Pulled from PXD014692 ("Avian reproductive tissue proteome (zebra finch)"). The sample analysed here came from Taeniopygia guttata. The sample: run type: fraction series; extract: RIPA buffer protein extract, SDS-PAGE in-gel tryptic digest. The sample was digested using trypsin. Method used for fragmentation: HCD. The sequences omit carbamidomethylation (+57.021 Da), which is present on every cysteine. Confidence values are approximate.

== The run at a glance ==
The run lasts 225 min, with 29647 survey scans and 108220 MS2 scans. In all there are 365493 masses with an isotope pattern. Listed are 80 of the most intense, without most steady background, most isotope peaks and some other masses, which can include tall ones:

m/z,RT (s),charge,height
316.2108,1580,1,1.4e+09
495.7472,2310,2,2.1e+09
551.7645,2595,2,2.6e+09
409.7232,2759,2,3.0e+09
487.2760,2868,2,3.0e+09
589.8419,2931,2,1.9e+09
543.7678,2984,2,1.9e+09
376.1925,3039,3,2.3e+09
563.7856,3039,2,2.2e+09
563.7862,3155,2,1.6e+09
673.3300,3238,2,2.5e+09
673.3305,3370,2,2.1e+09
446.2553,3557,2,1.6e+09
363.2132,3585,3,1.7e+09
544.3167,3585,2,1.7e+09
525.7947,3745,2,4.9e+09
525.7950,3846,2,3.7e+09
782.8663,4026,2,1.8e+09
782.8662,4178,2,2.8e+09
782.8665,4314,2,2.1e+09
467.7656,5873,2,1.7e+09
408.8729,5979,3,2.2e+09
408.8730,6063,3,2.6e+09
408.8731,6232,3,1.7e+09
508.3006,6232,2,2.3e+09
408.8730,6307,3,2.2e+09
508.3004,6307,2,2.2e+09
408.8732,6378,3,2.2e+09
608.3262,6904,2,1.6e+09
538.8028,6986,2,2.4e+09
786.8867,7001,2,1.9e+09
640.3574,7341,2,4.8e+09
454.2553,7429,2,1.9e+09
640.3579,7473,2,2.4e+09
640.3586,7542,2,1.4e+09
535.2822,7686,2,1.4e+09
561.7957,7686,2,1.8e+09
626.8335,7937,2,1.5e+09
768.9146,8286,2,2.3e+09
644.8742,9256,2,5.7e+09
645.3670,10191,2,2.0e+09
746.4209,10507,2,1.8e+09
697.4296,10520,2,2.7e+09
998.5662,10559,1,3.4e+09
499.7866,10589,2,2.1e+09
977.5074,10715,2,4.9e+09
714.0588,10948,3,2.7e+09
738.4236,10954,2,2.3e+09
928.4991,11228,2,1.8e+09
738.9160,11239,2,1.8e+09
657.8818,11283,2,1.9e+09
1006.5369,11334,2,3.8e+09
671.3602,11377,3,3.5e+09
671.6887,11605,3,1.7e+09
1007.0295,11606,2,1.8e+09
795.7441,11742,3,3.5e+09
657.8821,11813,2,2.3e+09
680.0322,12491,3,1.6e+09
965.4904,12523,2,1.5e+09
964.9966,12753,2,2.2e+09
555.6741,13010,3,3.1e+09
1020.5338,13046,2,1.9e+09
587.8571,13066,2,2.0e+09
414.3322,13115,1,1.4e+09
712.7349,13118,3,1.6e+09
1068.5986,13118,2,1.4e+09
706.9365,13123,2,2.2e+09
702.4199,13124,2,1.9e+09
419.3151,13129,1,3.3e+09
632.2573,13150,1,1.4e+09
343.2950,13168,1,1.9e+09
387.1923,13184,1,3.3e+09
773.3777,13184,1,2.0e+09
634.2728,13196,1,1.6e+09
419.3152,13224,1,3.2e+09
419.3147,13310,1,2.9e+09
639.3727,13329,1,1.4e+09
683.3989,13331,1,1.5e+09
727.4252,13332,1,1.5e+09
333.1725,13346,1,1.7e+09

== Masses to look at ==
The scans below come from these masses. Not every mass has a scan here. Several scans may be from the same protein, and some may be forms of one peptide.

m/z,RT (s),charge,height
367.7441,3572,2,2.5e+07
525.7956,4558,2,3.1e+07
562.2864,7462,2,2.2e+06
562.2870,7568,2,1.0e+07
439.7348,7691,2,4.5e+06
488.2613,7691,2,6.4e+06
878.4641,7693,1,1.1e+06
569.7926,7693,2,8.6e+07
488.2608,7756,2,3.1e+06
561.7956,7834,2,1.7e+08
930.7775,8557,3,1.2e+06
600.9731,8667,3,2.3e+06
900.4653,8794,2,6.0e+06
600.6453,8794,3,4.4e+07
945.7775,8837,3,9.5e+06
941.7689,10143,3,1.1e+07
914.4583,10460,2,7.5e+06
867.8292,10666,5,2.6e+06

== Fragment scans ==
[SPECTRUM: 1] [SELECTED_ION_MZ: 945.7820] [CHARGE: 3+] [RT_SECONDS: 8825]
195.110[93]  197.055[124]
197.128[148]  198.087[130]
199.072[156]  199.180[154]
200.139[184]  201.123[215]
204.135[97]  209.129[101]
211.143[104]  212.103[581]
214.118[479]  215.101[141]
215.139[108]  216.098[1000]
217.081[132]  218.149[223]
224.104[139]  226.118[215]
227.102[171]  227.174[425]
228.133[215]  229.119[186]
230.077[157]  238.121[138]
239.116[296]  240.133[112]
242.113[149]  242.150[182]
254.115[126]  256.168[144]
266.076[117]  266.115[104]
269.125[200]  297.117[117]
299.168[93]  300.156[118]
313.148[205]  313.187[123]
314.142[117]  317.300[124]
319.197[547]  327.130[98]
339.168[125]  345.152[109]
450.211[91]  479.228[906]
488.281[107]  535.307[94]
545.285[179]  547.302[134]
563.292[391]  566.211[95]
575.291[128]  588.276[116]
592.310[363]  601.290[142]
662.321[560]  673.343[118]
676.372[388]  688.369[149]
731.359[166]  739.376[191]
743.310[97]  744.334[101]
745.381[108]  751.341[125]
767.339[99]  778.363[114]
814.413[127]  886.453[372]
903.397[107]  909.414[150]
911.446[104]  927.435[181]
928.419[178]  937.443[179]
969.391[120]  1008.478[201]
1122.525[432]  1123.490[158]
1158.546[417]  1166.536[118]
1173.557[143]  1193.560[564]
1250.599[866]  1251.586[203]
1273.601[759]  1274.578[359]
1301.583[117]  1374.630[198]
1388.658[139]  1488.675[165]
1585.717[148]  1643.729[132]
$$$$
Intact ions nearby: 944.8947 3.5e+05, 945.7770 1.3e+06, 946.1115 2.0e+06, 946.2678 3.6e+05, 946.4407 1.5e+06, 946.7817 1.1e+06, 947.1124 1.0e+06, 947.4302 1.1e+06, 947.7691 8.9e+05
Assignment: HTGPGILS(+27.99)M(+15.99)ANAGPNTNGSQFFICTAK
Confidence in the match: 35%
Peaks accounted for:
  200.139 y2-H2O+
  201.123 y2-NH3+
  212.103 GPG internal
  218.149 y2+
  226.118 AGP internal
  239.116 b2+
  269.125 GPN internal
  313.148 PNT internal
  319.197 y3+
  450.211 b5+
  479.228 y4+
  545.285 b6-H2O+
  563.292 b6+
  575.291 y5-NH3+
  592.310 y5+
  676.372 b7+
  739.376 y6+
  886.453 y7+
  1122.525 b22++
  1158.546 y10+
  1193.560 y22++
  1251.586 b13+

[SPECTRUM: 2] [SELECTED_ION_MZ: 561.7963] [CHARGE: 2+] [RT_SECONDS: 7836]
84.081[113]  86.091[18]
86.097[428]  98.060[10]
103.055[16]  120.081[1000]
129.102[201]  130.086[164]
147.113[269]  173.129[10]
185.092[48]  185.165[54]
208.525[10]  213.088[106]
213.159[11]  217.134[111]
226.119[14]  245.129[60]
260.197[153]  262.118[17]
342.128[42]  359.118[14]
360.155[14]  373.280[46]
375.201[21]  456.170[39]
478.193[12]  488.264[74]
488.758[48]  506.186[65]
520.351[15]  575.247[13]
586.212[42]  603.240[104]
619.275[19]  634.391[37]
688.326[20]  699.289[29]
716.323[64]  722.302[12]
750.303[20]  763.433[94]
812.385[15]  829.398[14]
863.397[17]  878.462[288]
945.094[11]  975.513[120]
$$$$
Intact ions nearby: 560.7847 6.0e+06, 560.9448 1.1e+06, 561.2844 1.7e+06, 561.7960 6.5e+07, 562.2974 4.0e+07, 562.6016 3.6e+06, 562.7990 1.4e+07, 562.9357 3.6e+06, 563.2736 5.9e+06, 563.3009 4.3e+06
Assignment: FPDENFILK
Confidence in the match: 99%
Peaks accounted for:
  84.081 imm K-NH3
  86.097 imm L/I
  120.081 imm F
  129.102 y1-H2O+
  130.086 y1-NH3+
  147.113 y1+
  185.092 PD-CO internal
  213.088 PD internal
  217.134 a2+
  245.129 b2+
  260.197 y2+
  262.118 NF internal
  342.128 PDE internal
  359.118 DEN internal
  360.155 b3+
  373.280 y3+
  375.201 NFI internal
  456.170 PDEN internal
  488.264 y8++
  506.186 DENF internal
  520.351 y4+
  575.247 a5+
  586.212 b5-NH3+
  603.240 b5+
  634.391 y5+
  716.323 PDENFI internal
  750.303 b6+
  763.433 y6+
  863.397 b7+
  878.462 y7+
  975.513 y8+

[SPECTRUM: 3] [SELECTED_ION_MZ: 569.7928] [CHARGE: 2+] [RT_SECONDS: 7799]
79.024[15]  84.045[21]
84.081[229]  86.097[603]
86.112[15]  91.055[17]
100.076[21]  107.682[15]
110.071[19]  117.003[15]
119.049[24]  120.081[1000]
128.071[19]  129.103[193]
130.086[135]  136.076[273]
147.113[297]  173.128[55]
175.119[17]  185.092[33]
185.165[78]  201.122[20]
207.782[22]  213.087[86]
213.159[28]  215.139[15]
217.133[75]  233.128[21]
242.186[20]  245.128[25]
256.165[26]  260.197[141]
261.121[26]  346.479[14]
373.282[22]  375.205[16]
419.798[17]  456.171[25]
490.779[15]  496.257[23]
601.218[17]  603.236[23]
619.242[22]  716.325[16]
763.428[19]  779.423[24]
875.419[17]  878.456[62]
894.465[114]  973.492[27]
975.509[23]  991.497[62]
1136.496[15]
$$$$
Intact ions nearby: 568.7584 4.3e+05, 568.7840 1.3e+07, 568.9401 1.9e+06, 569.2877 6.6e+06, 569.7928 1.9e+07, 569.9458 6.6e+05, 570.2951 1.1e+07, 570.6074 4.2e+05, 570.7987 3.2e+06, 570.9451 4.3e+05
Relative to scan 2, this peptide measures about 15.99 Da heavier. The peaks in common include that scan's y1+, y2+, y3+, y6+ and y7+. Moved by the same mass, divided by the ion's charge: that scan's b2+ to 261.121, b5+ to 619.242, y8+ to 991.497, y8++ to 496.257.
Assignment: FP(+15.99)DENFILK
Confidence in the match: 70%
Peaks accounted for:
  84.045 imm E-H2O
  84.081 imm K-NH3
  86.097 imm L/I
  120.081 imm F
  129.103 y1-H2O+
  130.086 y1-NH3+
  147.113 y1+
  233.128 a2+
  242.186 y2-H2O+
  260.197 y2+
  261.121 b2+
  373.282 y3+
  375.205 NFI internal
  496.257 y8++
  601.218 b5-H2O+
  619.242 b5+
  763.428 y6+
  878.456 y7+
  973.492 y8-H2O+
  991.497 y8+

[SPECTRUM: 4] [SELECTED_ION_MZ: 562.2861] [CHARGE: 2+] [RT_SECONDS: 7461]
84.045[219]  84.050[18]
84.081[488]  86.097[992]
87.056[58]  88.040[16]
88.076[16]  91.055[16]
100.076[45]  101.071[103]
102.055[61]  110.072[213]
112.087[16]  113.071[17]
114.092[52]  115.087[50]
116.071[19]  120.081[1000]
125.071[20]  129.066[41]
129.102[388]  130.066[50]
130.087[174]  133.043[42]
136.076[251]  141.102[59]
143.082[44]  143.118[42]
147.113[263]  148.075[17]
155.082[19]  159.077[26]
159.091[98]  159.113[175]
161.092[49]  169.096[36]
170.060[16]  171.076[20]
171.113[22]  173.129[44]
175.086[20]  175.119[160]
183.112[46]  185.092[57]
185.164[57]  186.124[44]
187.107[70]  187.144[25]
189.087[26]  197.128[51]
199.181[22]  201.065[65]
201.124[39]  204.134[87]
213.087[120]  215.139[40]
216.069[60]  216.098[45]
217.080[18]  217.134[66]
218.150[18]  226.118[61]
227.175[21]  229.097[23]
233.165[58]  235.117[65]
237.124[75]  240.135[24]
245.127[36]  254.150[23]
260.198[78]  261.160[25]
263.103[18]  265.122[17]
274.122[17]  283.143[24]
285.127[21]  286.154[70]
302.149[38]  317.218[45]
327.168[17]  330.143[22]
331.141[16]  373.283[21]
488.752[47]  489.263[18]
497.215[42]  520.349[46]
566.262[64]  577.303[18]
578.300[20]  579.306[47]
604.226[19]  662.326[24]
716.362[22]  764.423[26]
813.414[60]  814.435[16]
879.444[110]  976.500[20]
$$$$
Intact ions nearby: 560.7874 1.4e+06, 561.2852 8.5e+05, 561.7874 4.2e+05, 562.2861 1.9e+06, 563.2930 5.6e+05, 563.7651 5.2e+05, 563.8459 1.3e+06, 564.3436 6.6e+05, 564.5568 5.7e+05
Against scan 2, this peptide measures about 0.98 Da heavier. Shared peaks include that scan's b2+, y1+, y2+, y3+ and y4+. Moved by the same mass, divided by the ion's charge: scan 2's b5+ to 604.226, y6+ to 764.423, y7+ to 879.444, y8+ to 976.500, y8++ to 488.752.
Assignment: FPDEN(+0.98)FILK
Confidence in the match: 85%
Peaks accounted for:
  84.045 imm E-H2O
  84.081 imm K-NH3
  86.097 imm L/I
  88.040 imm D
  102.055 imm E
  120.081 imm F
  129.102 y1-H2O+
  130.087 y1-NH3+
  147.113 y1+
  217.134 a2+
  245.127 b2+
  260.198 y2+
  373.283 y3+
  488.752 y8++
  520.349 y4+
  604.226 b5+
  764.423 y6+
  879.444 y7+
  976.500 y8+

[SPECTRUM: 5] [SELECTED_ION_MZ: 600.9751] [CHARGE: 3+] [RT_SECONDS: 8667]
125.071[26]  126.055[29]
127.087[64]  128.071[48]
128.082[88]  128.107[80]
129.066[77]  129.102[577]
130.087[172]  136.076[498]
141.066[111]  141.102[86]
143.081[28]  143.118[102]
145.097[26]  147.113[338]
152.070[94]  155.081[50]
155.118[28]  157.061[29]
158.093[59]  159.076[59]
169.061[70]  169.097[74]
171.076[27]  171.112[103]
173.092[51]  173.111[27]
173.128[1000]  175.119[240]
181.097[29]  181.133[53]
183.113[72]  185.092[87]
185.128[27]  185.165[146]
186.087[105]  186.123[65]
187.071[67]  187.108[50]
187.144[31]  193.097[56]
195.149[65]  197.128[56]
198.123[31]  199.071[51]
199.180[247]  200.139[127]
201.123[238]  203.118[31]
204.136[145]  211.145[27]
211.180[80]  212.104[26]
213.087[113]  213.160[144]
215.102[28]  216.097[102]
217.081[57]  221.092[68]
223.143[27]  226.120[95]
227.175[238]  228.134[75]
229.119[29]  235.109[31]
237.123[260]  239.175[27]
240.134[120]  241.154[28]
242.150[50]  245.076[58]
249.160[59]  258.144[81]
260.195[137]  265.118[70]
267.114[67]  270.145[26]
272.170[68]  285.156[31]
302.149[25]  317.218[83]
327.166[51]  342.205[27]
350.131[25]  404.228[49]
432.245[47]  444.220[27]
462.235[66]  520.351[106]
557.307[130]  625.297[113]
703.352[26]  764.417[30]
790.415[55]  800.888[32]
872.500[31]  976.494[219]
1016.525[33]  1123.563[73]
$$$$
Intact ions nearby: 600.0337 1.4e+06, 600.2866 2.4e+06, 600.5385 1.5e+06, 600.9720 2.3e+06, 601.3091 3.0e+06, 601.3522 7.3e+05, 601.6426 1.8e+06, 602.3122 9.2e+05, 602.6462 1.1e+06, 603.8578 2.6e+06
Compared with scan 4, this peptide measures about 677.35 Da heavier. Shared peaks include scan 4's y1+, y2+, y4+, y6+ and y8+.
Assignment: SIYGEKFPDEN(+0.98)FILK
Confidence in the match: 98%
Peaks accounted for:
  129.102 y1-H2O+
  130.087 y1-NH3+
  136.076 imm Y
  147.113 y1+
  173.128 a2+
  183.113 b2-H2O+
  187.144 y3++
  201.123 b2+
  260.195 y2+
  350.131 YGE internal
  462.235 GEKF internal
  520.351 y4+
  764.417 y6+
  800.888 y13++
  976.494 y8+
  1123.563 y9+

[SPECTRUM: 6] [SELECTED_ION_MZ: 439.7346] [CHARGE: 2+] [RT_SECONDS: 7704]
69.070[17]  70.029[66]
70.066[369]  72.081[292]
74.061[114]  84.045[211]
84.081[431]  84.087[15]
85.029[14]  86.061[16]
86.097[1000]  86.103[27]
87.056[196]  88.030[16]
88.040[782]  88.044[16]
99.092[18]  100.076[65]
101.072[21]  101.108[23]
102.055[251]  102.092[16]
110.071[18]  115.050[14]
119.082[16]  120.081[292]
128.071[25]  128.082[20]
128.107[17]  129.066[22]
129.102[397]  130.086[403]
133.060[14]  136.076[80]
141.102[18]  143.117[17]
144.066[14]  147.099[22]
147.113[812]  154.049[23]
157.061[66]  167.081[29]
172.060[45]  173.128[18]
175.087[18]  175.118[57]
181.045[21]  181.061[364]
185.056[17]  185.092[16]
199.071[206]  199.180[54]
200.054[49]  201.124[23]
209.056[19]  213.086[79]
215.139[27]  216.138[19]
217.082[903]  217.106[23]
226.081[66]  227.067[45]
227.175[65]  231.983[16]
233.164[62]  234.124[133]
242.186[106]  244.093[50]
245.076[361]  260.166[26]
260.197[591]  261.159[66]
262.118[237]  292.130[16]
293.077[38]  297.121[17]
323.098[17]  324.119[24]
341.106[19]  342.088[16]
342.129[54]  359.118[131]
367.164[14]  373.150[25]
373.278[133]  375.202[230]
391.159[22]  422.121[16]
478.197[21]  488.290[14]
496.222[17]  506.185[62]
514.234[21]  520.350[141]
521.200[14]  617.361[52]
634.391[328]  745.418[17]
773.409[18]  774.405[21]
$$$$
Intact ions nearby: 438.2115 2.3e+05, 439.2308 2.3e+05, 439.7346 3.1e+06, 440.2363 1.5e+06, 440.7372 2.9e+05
Relative to scan 2, the neutral mass is about 244.12 Da lighter. The peaks in common include scan 2's y1+, y2+, y3+, y4+ and y5+. Shifted by that mass: that scan's b5+ to 359.118 (b3+ here), b6+ to 506.185 (b4+ here).
Assignment: DENFILK
Confidence in the match: 99%
Peaks accounted for:
  84.045 imm E-H2O
  84.081 imm K-NH3
  86.097 imm L/I
  87.056 imm N
  88.040 a1+
  101.108 imm K
  102.055 imm E
  120.081 imm F
  129.102 y1-H2O+
  130.086 y1-NH3+
  147.113 y1+
  199.180 IL-CO internal
  217.082 a2+
  226.081 EN-H2O internal
  227.067 b2-H2O+
  227.175 IL internal
  233.164 FI-CO internal
  234.124 NF-CO internal
  242.186 y2-H2O+
  244.093 EN internal
  245.076 b2+
  260.197 y2+
  261.159 FI internal
  262.118 NF internal
  341.106 b3-H2O+
  342.088 b3-NH3+
  359.118 b3+
  373.150 ENF-H2O internal
  373.278 y3+
  375.202 NFI internal
  391.159 ENF internal
  506.185 b4+
  520.350 y4+
  617.361 y5-NH3+
  634.391 y5+
  745.418 y6-H2O+

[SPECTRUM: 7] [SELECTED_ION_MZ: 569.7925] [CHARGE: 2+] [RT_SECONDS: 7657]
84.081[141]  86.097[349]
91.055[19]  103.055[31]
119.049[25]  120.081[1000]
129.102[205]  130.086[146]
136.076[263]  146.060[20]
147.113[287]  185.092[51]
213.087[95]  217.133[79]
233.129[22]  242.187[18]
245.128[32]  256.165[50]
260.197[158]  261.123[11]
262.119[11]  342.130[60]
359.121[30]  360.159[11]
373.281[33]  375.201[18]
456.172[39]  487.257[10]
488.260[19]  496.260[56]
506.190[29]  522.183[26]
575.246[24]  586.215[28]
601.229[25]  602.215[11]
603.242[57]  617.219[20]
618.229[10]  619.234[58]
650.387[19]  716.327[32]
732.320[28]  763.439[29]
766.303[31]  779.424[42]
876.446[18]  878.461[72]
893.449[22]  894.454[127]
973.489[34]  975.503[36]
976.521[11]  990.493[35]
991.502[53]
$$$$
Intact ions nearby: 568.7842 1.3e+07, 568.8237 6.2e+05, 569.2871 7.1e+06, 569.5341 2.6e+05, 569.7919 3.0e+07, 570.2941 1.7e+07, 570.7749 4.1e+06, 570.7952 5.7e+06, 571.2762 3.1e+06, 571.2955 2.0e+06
Assignment: no confident match

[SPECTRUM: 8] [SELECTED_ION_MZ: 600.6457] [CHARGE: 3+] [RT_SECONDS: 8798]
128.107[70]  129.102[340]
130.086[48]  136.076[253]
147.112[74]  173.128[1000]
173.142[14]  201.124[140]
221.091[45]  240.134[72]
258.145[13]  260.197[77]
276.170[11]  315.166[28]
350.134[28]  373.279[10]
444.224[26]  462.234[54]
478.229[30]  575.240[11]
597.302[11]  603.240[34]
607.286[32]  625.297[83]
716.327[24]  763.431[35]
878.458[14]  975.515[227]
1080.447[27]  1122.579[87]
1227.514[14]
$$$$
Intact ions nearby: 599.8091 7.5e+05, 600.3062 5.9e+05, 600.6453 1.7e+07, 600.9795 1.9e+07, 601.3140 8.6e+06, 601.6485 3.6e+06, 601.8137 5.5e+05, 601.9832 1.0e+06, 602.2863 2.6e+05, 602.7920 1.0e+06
Relative to scan 5, the neutral mass is about 0.99 Da lighter. Recurring here: that scan's b2+, y1+ and y2+. Moved by the same mass: scan 5's y6+ to 763.431, y8+ to 975.515, y9+ to 1122.579.
Assignment: SIYGEKFPDENFILK
Confidence in the match: 98%
Peaks accounted for:
  129.102 y1-H2O+
  130.086 y1-NH3+
  136.076 imm Y
  147.112 y1+
  173.128 a2+
  201.124 b2+
  221.091 YG internal
  240.134 EK-H2O internal
  258.145 EK internal
  260.197 y2+
  276.170 KF internal
  315.166 GEK internal
  350.134 YGE internal
  373.279 y3+
  462.234 GEKF internal
  478.229 YGEK internal
  603.240 PDENF internal
  716.327 PDENFI internal
  763.431 y6+
  878.458 y7+
  975.515 y8+
  1122.579 y9+

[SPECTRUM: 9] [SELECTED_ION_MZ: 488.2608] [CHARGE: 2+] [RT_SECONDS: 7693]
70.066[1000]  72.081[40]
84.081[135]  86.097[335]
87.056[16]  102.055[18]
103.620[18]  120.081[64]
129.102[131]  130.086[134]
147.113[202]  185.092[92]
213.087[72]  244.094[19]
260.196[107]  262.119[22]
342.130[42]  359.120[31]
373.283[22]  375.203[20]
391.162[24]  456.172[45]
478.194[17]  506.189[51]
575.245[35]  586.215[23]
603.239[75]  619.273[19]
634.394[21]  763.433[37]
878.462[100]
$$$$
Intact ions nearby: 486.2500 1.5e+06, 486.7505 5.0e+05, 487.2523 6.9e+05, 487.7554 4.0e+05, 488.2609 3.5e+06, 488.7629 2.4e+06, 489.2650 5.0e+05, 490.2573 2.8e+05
Relative to scan 6, this peptide measures about 97.05 Da heavier. Shared peaks include that scan's y1+, y2+, y3+ and y5+. Moved by the same mass: scan 6's b2+ to 342.130 (b3+ here), b3+ to 456.172 (b4+ here), b4+ to 603.239 (b5+ here).
Assignment: PDENFILK
Confidence in the match: 99%
Peaks accounted for:
  70.066 imm P
  84.081 imm K-NH3
  86.097 imm L/I
  87.056 imm N
  102.055 imm E
  120.081 imm F
  129.102 y1-H2O+
  130.086 y1-NH3+
  147.113 y1+
  185.092 a2+
  213.087 b2+
  244.094 EN internal
  260.196 y2+
  262.119 NF internal
  342.130 b3+
  359.120 DEN internal
  373.283 y3+
  375.203 NFI internal
  391.162 ENF internal
  456.172 b4+
  506.189 DENF internal
  575.245 a5+
  586.215 b5-NH3+
  603.239 b5+
  634.394 y5+
  763.433 y6+
  878.462 y7+

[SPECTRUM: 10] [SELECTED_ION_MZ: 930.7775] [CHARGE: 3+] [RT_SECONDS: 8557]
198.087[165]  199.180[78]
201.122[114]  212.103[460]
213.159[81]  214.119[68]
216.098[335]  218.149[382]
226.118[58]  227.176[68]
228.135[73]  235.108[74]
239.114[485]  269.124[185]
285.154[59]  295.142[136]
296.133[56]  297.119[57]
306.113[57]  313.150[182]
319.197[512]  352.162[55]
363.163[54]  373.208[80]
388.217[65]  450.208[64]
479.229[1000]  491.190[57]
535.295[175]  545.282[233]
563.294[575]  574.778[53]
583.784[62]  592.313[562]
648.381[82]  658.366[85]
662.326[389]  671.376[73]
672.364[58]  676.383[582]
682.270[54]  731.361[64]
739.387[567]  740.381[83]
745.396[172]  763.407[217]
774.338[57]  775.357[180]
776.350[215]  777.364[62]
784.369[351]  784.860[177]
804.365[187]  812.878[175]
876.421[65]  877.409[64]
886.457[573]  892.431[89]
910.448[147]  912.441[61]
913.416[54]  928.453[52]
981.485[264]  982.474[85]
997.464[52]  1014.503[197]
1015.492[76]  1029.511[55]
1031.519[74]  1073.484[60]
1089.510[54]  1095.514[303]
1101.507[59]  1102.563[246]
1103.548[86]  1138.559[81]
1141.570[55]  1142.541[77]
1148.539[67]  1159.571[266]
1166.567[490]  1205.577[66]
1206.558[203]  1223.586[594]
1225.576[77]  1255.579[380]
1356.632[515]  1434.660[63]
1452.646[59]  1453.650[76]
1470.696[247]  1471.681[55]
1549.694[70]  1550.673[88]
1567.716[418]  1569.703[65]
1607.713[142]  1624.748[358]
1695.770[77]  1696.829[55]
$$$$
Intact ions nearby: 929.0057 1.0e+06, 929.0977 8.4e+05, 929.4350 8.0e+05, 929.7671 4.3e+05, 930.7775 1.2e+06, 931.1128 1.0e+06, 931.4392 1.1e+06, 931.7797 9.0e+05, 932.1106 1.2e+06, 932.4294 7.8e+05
Assignment: HTGPGILSM(+15.99)ANAGPNTN(-17.03)GSQFFICTAK
Confidence in the match: 70%
Peaks accounted for:
  198.087 NT-H2O internal
  199.180 IL-CO internal
  201.122 y2-NH3+
  212.103 PN internal
  216.098 NT internal
  218.149 y2+
  226.118 AGP internal
  227.176 IL internal
  239.114 b2+
  269.124 GPN internal
  295.142 FF internal
  296.133 b3+
  306.113 SM(+15.99)A internal
  313.150 PNT internal
  319.197 y3+
  373.208 b8-H2O++
  450.208 b5+
  479.229 y4+
  545.282 b6-H2O+
  563.294 b6+
  574.778 b12-H2O++
  583.784 b12++
  592.313 y5+
  648.381 a7+
  658.366 b7-H2O+
  676.383 b7+
  739.387 y6+
  745.396 b8-H2O+
  763.407 b8+
  775.357 y14-H2O++
  784.369 y14++
  804.365 y15-NH3++
  812.878 y15++
  886.457 y7+
  892.431 b9-H2O+
  910.448 b9+
  981.485 b10+
  997.464 y8-NH3+
  1014.503 y8+
  1095.514 b11+
  1102.563 b12-CH4SO+
  1148.539 b12-H2O+
  1166.567 b12+
  1205.577 b13-H2O+
  1206.558 b13-NH3+
  1223.586 b13+
  1255.579 y11+
  1356.632 y12+
  1434.660 b15+
  1452.646 y13-H2O+
  1453.650 y13-NH3+
  1470.696 y13+
  1549.694 y14-H2O+
  1550.673 y14-NH3+
  1567.716 y14+
  1607.713 y15-NH3+
  1624.748 y15+
  1695.770 y16+

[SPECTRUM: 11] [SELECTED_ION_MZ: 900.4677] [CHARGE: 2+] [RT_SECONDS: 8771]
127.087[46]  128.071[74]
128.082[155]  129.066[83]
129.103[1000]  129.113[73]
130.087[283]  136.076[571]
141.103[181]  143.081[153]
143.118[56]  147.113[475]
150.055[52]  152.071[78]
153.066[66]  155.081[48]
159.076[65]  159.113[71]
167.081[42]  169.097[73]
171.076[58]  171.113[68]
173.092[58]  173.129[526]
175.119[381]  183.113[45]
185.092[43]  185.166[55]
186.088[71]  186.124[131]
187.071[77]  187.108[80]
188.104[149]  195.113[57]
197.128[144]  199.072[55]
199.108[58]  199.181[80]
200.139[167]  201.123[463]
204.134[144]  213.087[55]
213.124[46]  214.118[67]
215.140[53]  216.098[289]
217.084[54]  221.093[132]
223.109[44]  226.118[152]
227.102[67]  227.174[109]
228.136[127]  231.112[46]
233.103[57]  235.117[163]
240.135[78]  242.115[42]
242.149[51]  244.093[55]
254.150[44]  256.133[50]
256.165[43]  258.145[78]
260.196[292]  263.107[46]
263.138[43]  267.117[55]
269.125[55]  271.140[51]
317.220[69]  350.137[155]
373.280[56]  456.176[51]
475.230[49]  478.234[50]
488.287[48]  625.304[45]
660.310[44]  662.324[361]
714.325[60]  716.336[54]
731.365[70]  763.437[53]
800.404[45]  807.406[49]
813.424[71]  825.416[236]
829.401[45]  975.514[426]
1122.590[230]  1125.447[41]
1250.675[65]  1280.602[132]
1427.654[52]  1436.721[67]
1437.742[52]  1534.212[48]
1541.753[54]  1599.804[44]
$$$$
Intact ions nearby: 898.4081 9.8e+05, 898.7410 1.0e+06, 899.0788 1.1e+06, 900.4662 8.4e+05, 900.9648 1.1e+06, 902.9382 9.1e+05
Same neutral mass as scan 8, in a different charge state and at about the same time. Shared peaks include that scan's b2+, y1+, y2+, y3+, y6+, y8+ and y9+.
Assignment: SIYGEKFPDENFILK
Confidence in the match: 99%
Peaks accounted for:
  129.103 y1-H2O+
  130.087 y1-NH3+
  136.076 imm Y
  147.113 y1+
  173.129 a2+
  183.113 b2-H2O+
  201.123 b2+
  260.196 y2+
  350.137 YGE internal
  373.280 y3+
  488.287 NFIL internal
  714.325 b12++
  763.437 y6+
  800.404 y13++
  807.406 b7-H2O+
  825.416 b7+
  975.514 y8+
  1122.590 y9+
  1250.675 y10+
  1427.654 b12+
  1436.721 y12+
  1599.804 y13+

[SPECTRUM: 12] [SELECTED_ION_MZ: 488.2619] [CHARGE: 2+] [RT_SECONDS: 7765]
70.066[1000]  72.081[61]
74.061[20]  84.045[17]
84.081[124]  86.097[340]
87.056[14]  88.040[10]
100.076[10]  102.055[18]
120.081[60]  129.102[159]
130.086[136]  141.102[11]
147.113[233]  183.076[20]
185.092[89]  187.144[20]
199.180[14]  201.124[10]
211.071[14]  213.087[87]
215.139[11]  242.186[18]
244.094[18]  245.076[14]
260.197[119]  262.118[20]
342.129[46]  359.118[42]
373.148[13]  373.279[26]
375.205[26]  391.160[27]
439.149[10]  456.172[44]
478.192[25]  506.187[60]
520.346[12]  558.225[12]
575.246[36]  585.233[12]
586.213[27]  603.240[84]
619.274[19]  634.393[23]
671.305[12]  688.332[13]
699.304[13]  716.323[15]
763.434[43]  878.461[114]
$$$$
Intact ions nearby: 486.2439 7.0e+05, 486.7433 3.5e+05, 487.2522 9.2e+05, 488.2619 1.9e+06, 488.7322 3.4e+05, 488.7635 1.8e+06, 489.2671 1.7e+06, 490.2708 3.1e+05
Same precursor as scan 9. The peaks in common include that scan's b4+, b5+, y1+, y2+, y3+, y5+, y6+ and y7+.
Assignment: PDENFILK
Confidence in the match: 99%
Peaks accounted for:
  70.066 imm P
  84.045 imm E-H2O
  84.081 imm K-NH3
  86.097 imm L/I
  87.056 imm N
  88.040 imm D
  102.055 imm E
  120.081 imm F
  129.102 y1-H2O+
  130.086 y1-NH3+
  147.113 y1+
  185.092 a2+
  213.087 b2+
  242.186 y2-H2O+
  244.094 EN internal
  245.076 DE internal
  260.197 y2+
  262.118 NF internal
  342.129 b3+
  359.118 DEN internal
  373.148 ENF-H2O internal
  373.279 y3+
  375.205 NFI internal
  391.160 ENF internal
  439.149 b4-NH3+
  456.172 b4+
  506.187 DENF internal
  520.346 y4+
  575.246 a5+
  585.233 b5-H2O+
  586.213 b5-NH3+
  603.240 b5+
  634.393 y5+
  688.332 a6+
  699.304 b6-NH3+
  716.323 b6+
  763.434 y6+
  878.461 y7+

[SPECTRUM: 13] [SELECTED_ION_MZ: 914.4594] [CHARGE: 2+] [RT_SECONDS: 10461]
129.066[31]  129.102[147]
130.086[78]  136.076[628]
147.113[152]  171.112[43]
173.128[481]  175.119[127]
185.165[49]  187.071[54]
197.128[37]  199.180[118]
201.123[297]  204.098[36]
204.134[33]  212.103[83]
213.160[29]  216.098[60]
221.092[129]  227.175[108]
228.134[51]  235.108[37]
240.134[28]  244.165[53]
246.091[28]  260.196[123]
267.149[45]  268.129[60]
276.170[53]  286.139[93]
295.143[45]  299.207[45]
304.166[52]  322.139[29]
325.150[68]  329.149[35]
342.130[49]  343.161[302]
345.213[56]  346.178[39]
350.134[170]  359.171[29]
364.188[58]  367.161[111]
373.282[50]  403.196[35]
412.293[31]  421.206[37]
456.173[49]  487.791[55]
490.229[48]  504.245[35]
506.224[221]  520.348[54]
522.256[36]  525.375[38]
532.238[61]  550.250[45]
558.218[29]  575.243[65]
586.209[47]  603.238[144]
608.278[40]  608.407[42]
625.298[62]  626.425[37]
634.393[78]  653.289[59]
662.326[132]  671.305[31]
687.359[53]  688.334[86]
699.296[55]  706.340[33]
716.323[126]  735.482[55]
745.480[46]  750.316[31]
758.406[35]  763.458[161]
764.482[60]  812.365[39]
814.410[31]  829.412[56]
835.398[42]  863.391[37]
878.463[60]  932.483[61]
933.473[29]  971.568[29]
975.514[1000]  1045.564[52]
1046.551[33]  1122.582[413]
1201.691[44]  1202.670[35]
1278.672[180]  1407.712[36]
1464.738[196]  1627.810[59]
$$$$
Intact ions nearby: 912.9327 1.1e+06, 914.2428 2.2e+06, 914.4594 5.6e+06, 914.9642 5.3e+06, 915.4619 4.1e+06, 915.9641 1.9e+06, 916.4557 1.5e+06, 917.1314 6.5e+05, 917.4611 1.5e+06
Against scan 11, the neutral mass is about 27.98 Da heavier. Recurring here: scan 11's b2+, y1+, y2+, y3+, y8+ and y9+. Shifted by that mass, divided by the ion's charge: scan 11's y10+ to 1278.672, y13+ to 1627.810, y13++ to 814.410.
Assignment: SIYGEK(+27.99)FPDENFILK
Confidence in the match: 90%
Peaks accounted for:
  129.102 y1-H2O+
  130.086 y1-NH3+
  136.076 imm Y
  147.113 y1+
  173.128 a2+
  187.071 GE internal
  199.180 IL-CO internal
  201.123 b2+
  221.092 YG internal
  227.175 IL internal
  260.196 y2+
  268.129 EK(+27.99)-H2O internal
  276.170 K(+27.99)F-CO internal
  286.139 EK(+27.99) internal
  304.166 K(+27.99)F internal
  325.150 GEK(+27.99)-H2O internal
  342.130 PDE internal
  343.161 GEK(+27.99) internal
  346.178 b3-H2O+
  350.134 YGE internal
  364.188 b3+
  373.282 y3+
  403.196 b4-H2O+
  421.206 b4+
  456.173 PDEN internal
  490.229 GEK(+27.99)F internal
  504.245 ENFI internal
  506.224 YGEK(+27.99) internal
  520.348 y4+
  522.256 a5+
  532.238 b5-H2O+
  550.250 b5+
  603.238 PDENF internal
  634.393 y5+
  688.334 b6-H2O+
  706.340 b6+
  716.323 PDENFI internal
  814.410 y13++
  835.398 b7-H2O+
  878.463 y7+
  975.514 y8+
  1122.582 y9+
  1278.672 y10+
  1407.712 y11+
  1464.738 y12+
  1627.810 y13+

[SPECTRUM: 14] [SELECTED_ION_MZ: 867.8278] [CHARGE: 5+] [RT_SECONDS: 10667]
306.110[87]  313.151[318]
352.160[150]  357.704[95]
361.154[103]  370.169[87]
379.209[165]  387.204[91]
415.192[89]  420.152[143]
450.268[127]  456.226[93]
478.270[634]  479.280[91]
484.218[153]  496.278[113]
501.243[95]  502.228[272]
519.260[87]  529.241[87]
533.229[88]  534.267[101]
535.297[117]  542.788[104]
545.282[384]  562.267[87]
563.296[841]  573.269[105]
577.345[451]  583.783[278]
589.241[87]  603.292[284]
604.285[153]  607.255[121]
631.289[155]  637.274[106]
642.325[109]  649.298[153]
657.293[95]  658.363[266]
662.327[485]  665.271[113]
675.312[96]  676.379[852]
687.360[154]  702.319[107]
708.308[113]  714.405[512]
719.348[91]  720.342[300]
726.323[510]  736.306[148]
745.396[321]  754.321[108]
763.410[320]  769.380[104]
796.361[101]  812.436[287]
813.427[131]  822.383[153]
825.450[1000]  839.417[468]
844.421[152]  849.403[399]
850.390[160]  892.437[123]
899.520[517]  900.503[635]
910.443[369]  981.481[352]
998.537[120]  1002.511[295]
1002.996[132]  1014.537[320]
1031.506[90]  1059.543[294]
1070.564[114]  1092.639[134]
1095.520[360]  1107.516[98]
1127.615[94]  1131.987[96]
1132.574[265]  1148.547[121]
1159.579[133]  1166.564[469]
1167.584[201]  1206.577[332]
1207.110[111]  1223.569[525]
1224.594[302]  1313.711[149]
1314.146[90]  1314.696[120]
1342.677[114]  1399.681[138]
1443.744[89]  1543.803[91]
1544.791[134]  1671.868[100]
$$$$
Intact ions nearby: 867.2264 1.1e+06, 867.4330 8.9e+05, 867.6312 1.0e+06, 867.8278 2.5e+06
Assignment: HTGPGILSM(+15.99)ANAGPNTN(+0.98)GSQFFICTAKTEWLDGKHVVFGR as its M+2 isotope
Confidence in the match: 70%
Other candidates: HTGPGILSM(+15.99)ANAGPNTNGSQFFICTAKTEWLDGKHVVFGR as its M+3 isotope (prob. 10%); HTGPGILSM(+15.99)ANAGPNTNGSQ(+0.98)FFICTAKTEWLDGKHVVFGR as its M+2 isotope (prob. 5%)
The extra dalton could be deamidation or an isotope peak.
Peaks accounted for, taking the likeliest candidate:
  306.110 SM(+15.99)A internal
  313.151 PNT internal
  357.704 y6++
  370.169 GPNT internal
  379.209 y3+
  420.152 SM(+15.99)AN internal
  450.268 y8++
  478.270 y4+
  535.297 a6+
  545.282 b6-H2O+
  563.296 b6+
  577.345 y5+
  583.783 b12++
  603.292 b13-H2O++
  658.363 b7-H2O+
  676.379 b7+
  714.405 y6+
  745.396 b8-H2O+
  763.410 b8+
  892.437 b9-H2O+
  899.520 y8+
  910.443 b9+
  981.481 b10+
  1002.511 y17++
  1014.537 y9+
  1095.520 b11+
  1127.615 y10+
  1132.574 y19++
  1148.547 b12-H2O+
  1159.579 b13-CH4SO+
  1166.564 b12+
  1223.569 b13+
  1313.711 y11+
  1399.681 y24++
  1543.803 y13+
  1671.868 y14+

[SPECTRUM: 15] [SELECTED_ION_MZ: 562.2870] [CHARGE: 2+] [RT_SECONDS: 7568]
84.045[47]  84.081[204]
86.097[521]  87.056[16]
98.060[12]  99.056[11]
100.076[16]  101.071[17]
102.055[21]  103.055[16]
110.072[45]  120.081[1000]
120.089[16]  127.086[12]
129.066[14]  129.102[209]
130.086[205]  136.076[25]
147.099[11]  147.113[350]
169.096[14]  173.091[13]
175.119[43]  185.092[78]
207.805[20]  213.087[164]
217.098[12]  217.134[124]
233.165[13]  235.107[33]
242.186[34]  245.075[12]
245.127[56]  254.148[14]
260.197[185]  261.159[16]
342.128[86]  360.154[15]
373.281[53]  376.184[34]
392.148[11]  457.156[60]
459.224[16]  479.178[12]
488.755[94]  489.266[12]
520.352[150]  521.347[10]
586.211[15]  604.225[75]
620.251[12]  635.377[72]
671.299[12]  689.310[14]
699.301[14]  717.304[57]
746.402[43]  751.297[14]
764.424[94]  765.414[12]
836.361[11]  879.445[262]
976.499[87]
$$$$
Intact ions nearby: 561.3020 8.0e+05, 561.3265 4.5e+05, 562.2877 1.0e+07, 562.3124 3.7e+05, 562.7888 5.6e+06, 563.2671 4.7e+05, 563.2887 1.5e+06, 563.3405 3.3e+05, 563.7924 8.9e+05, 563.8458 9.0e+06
Same precursor as scan 4, but 2 min later. Recurring here: that scan's y1+, y2+, y3+, y4+, y6+, y7+, y8+ and y8++.
Assignment: FPDEN(+0.98)FILK
Confidence in the match: 99%
Peaks accounted for:
  84.045 imm E-H2O
  84.081 imm K-NH3
  86.097 imm L/I
  102.055 imm E
  120.081 imm F
  129.102 y1-H2O+
  130.086 y1-NH3+
  147.113 y1+
  185.092 PD-CO internal
  213.087 PD internal
  217.134 a2+
  233.165 FI-CO internal
  242.186 y2-H2O+
  245.075 DE internal
  245.127 b2+
  260.197 y2+
  261.159 FI internal
  342.128 PDE internal
  360.154 b3+
  373.281 y3+
  376.184 N(+0.98)FI internal
  392.148 EN(+0.98)F internal
  457.156 PDEN(+0.98) internal
  488.755 y8++
  520.352 y4+
  586.211 b5-H2O+
  604.225 b5+
  635.377 y5+
  717.304 PDEN(+0.98)FI internal
  746.402 y6-H2O+
  751.297 b6+
  764.424 y6+
  879.445 y7+
  976.499 y8+

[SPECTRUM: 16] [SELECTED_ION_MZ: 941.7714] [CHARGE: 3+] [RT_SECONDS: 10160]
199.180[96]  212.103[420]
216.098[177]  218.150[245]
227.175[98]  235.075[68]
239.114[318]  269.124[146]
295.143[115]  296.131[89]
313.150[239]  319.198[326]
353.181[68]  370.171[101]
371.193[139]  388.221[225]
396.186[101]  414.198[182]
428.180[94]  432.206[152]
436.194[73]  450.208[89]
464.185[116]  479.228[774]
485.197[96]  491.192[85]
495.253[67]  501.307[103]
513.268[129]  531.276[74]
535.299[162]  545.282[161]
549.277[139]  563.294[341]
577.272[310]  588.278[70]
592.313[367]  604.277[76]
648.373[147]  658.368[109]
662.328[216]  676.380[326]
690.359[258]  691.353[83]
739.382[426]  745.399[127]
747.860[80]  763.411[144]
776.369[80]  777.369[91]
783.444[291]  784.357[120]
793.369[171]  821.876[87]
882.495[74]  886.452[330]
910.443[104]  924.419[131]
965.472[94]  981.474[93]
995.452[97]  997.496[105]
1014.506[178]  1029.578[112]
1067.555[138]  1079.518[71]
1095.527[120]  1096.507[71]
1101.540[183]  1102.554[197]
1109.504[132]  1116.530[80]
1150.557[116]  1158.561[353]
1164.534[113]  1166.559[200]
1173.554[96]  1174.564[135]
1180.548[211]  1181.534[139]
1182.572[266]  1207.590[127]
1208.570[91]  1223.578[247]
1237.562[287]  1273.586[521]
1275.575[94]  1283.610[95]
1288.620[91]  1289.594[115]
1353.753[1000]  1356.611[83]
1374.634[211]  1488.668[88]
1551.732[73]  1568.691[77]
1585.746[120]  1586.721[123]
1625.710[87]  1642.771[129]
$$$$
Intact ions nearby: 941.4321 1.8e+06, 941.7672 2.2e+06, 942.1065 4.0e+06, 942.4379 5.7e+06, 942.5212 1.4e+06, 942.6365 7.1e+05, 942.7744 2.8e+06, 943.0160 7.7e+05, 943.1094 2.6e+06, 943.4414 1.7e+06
Assignment: no reliable match

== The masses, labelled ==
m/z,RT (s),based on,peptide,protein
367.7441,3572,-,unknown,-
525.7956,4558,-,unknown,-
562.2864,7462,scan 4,FPDEN(+0.98)FILK,PPIA
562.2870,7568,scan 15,FPDEN(+0.98)FILK,PPIA
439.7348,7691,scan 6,DENFILK,PPIA
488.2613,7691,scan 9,PDENFILK,PPIA
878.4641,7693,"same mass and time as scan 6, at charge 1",DENFILK,PPIA
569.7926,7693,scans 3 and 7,FP(+15.99)DENFILK (uncertain),"PPIA, if the peptide is right"
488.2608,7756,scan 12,PDENFILK,PPIA
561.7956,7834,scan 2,FPDENFILK,PPIA
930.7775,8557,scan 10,HTGPGILSM(+15.99)ANAGPNTN(-17.03)GSQFFICTAK (uncertain),"PPIA, if the peptide is right"
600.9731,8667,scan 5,SIYGEKFPDEN(+0.98)FILK,PPIA
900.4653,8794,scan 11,SIYGEKFPDENFILK,PPIA
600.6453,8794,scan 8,SIYGEKFPDENFILK,PPIA
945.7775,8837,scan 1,HTGPGILS(+27.99)M(+15.99)ANAGPNTNGSQFFICTAK (only a guess),"PPIA, if the peptide is right"
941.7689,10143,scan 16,unknown,-
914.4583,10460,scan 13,SIYGEK(+27.99)FPDENFILK,PPIA
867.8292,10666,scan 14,HTGPGILSM(+15.99)ANAGPNTN(+0.98)GSQFFICTAKTEWLDGKHVVFGR as its M+2 isotope (uncertain),PPIA

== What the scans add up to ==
- Scans 2, 4, 5, 6, 8, 9, 11, 12, 13, 14 and 15: 5 peptides of Peptidyl-prolyl cis-trans isomerase (PPIA, B5G3G8). These scans cover residues 95-149 of its 183 residues. Scans 1, 3 and 10 may belong here too.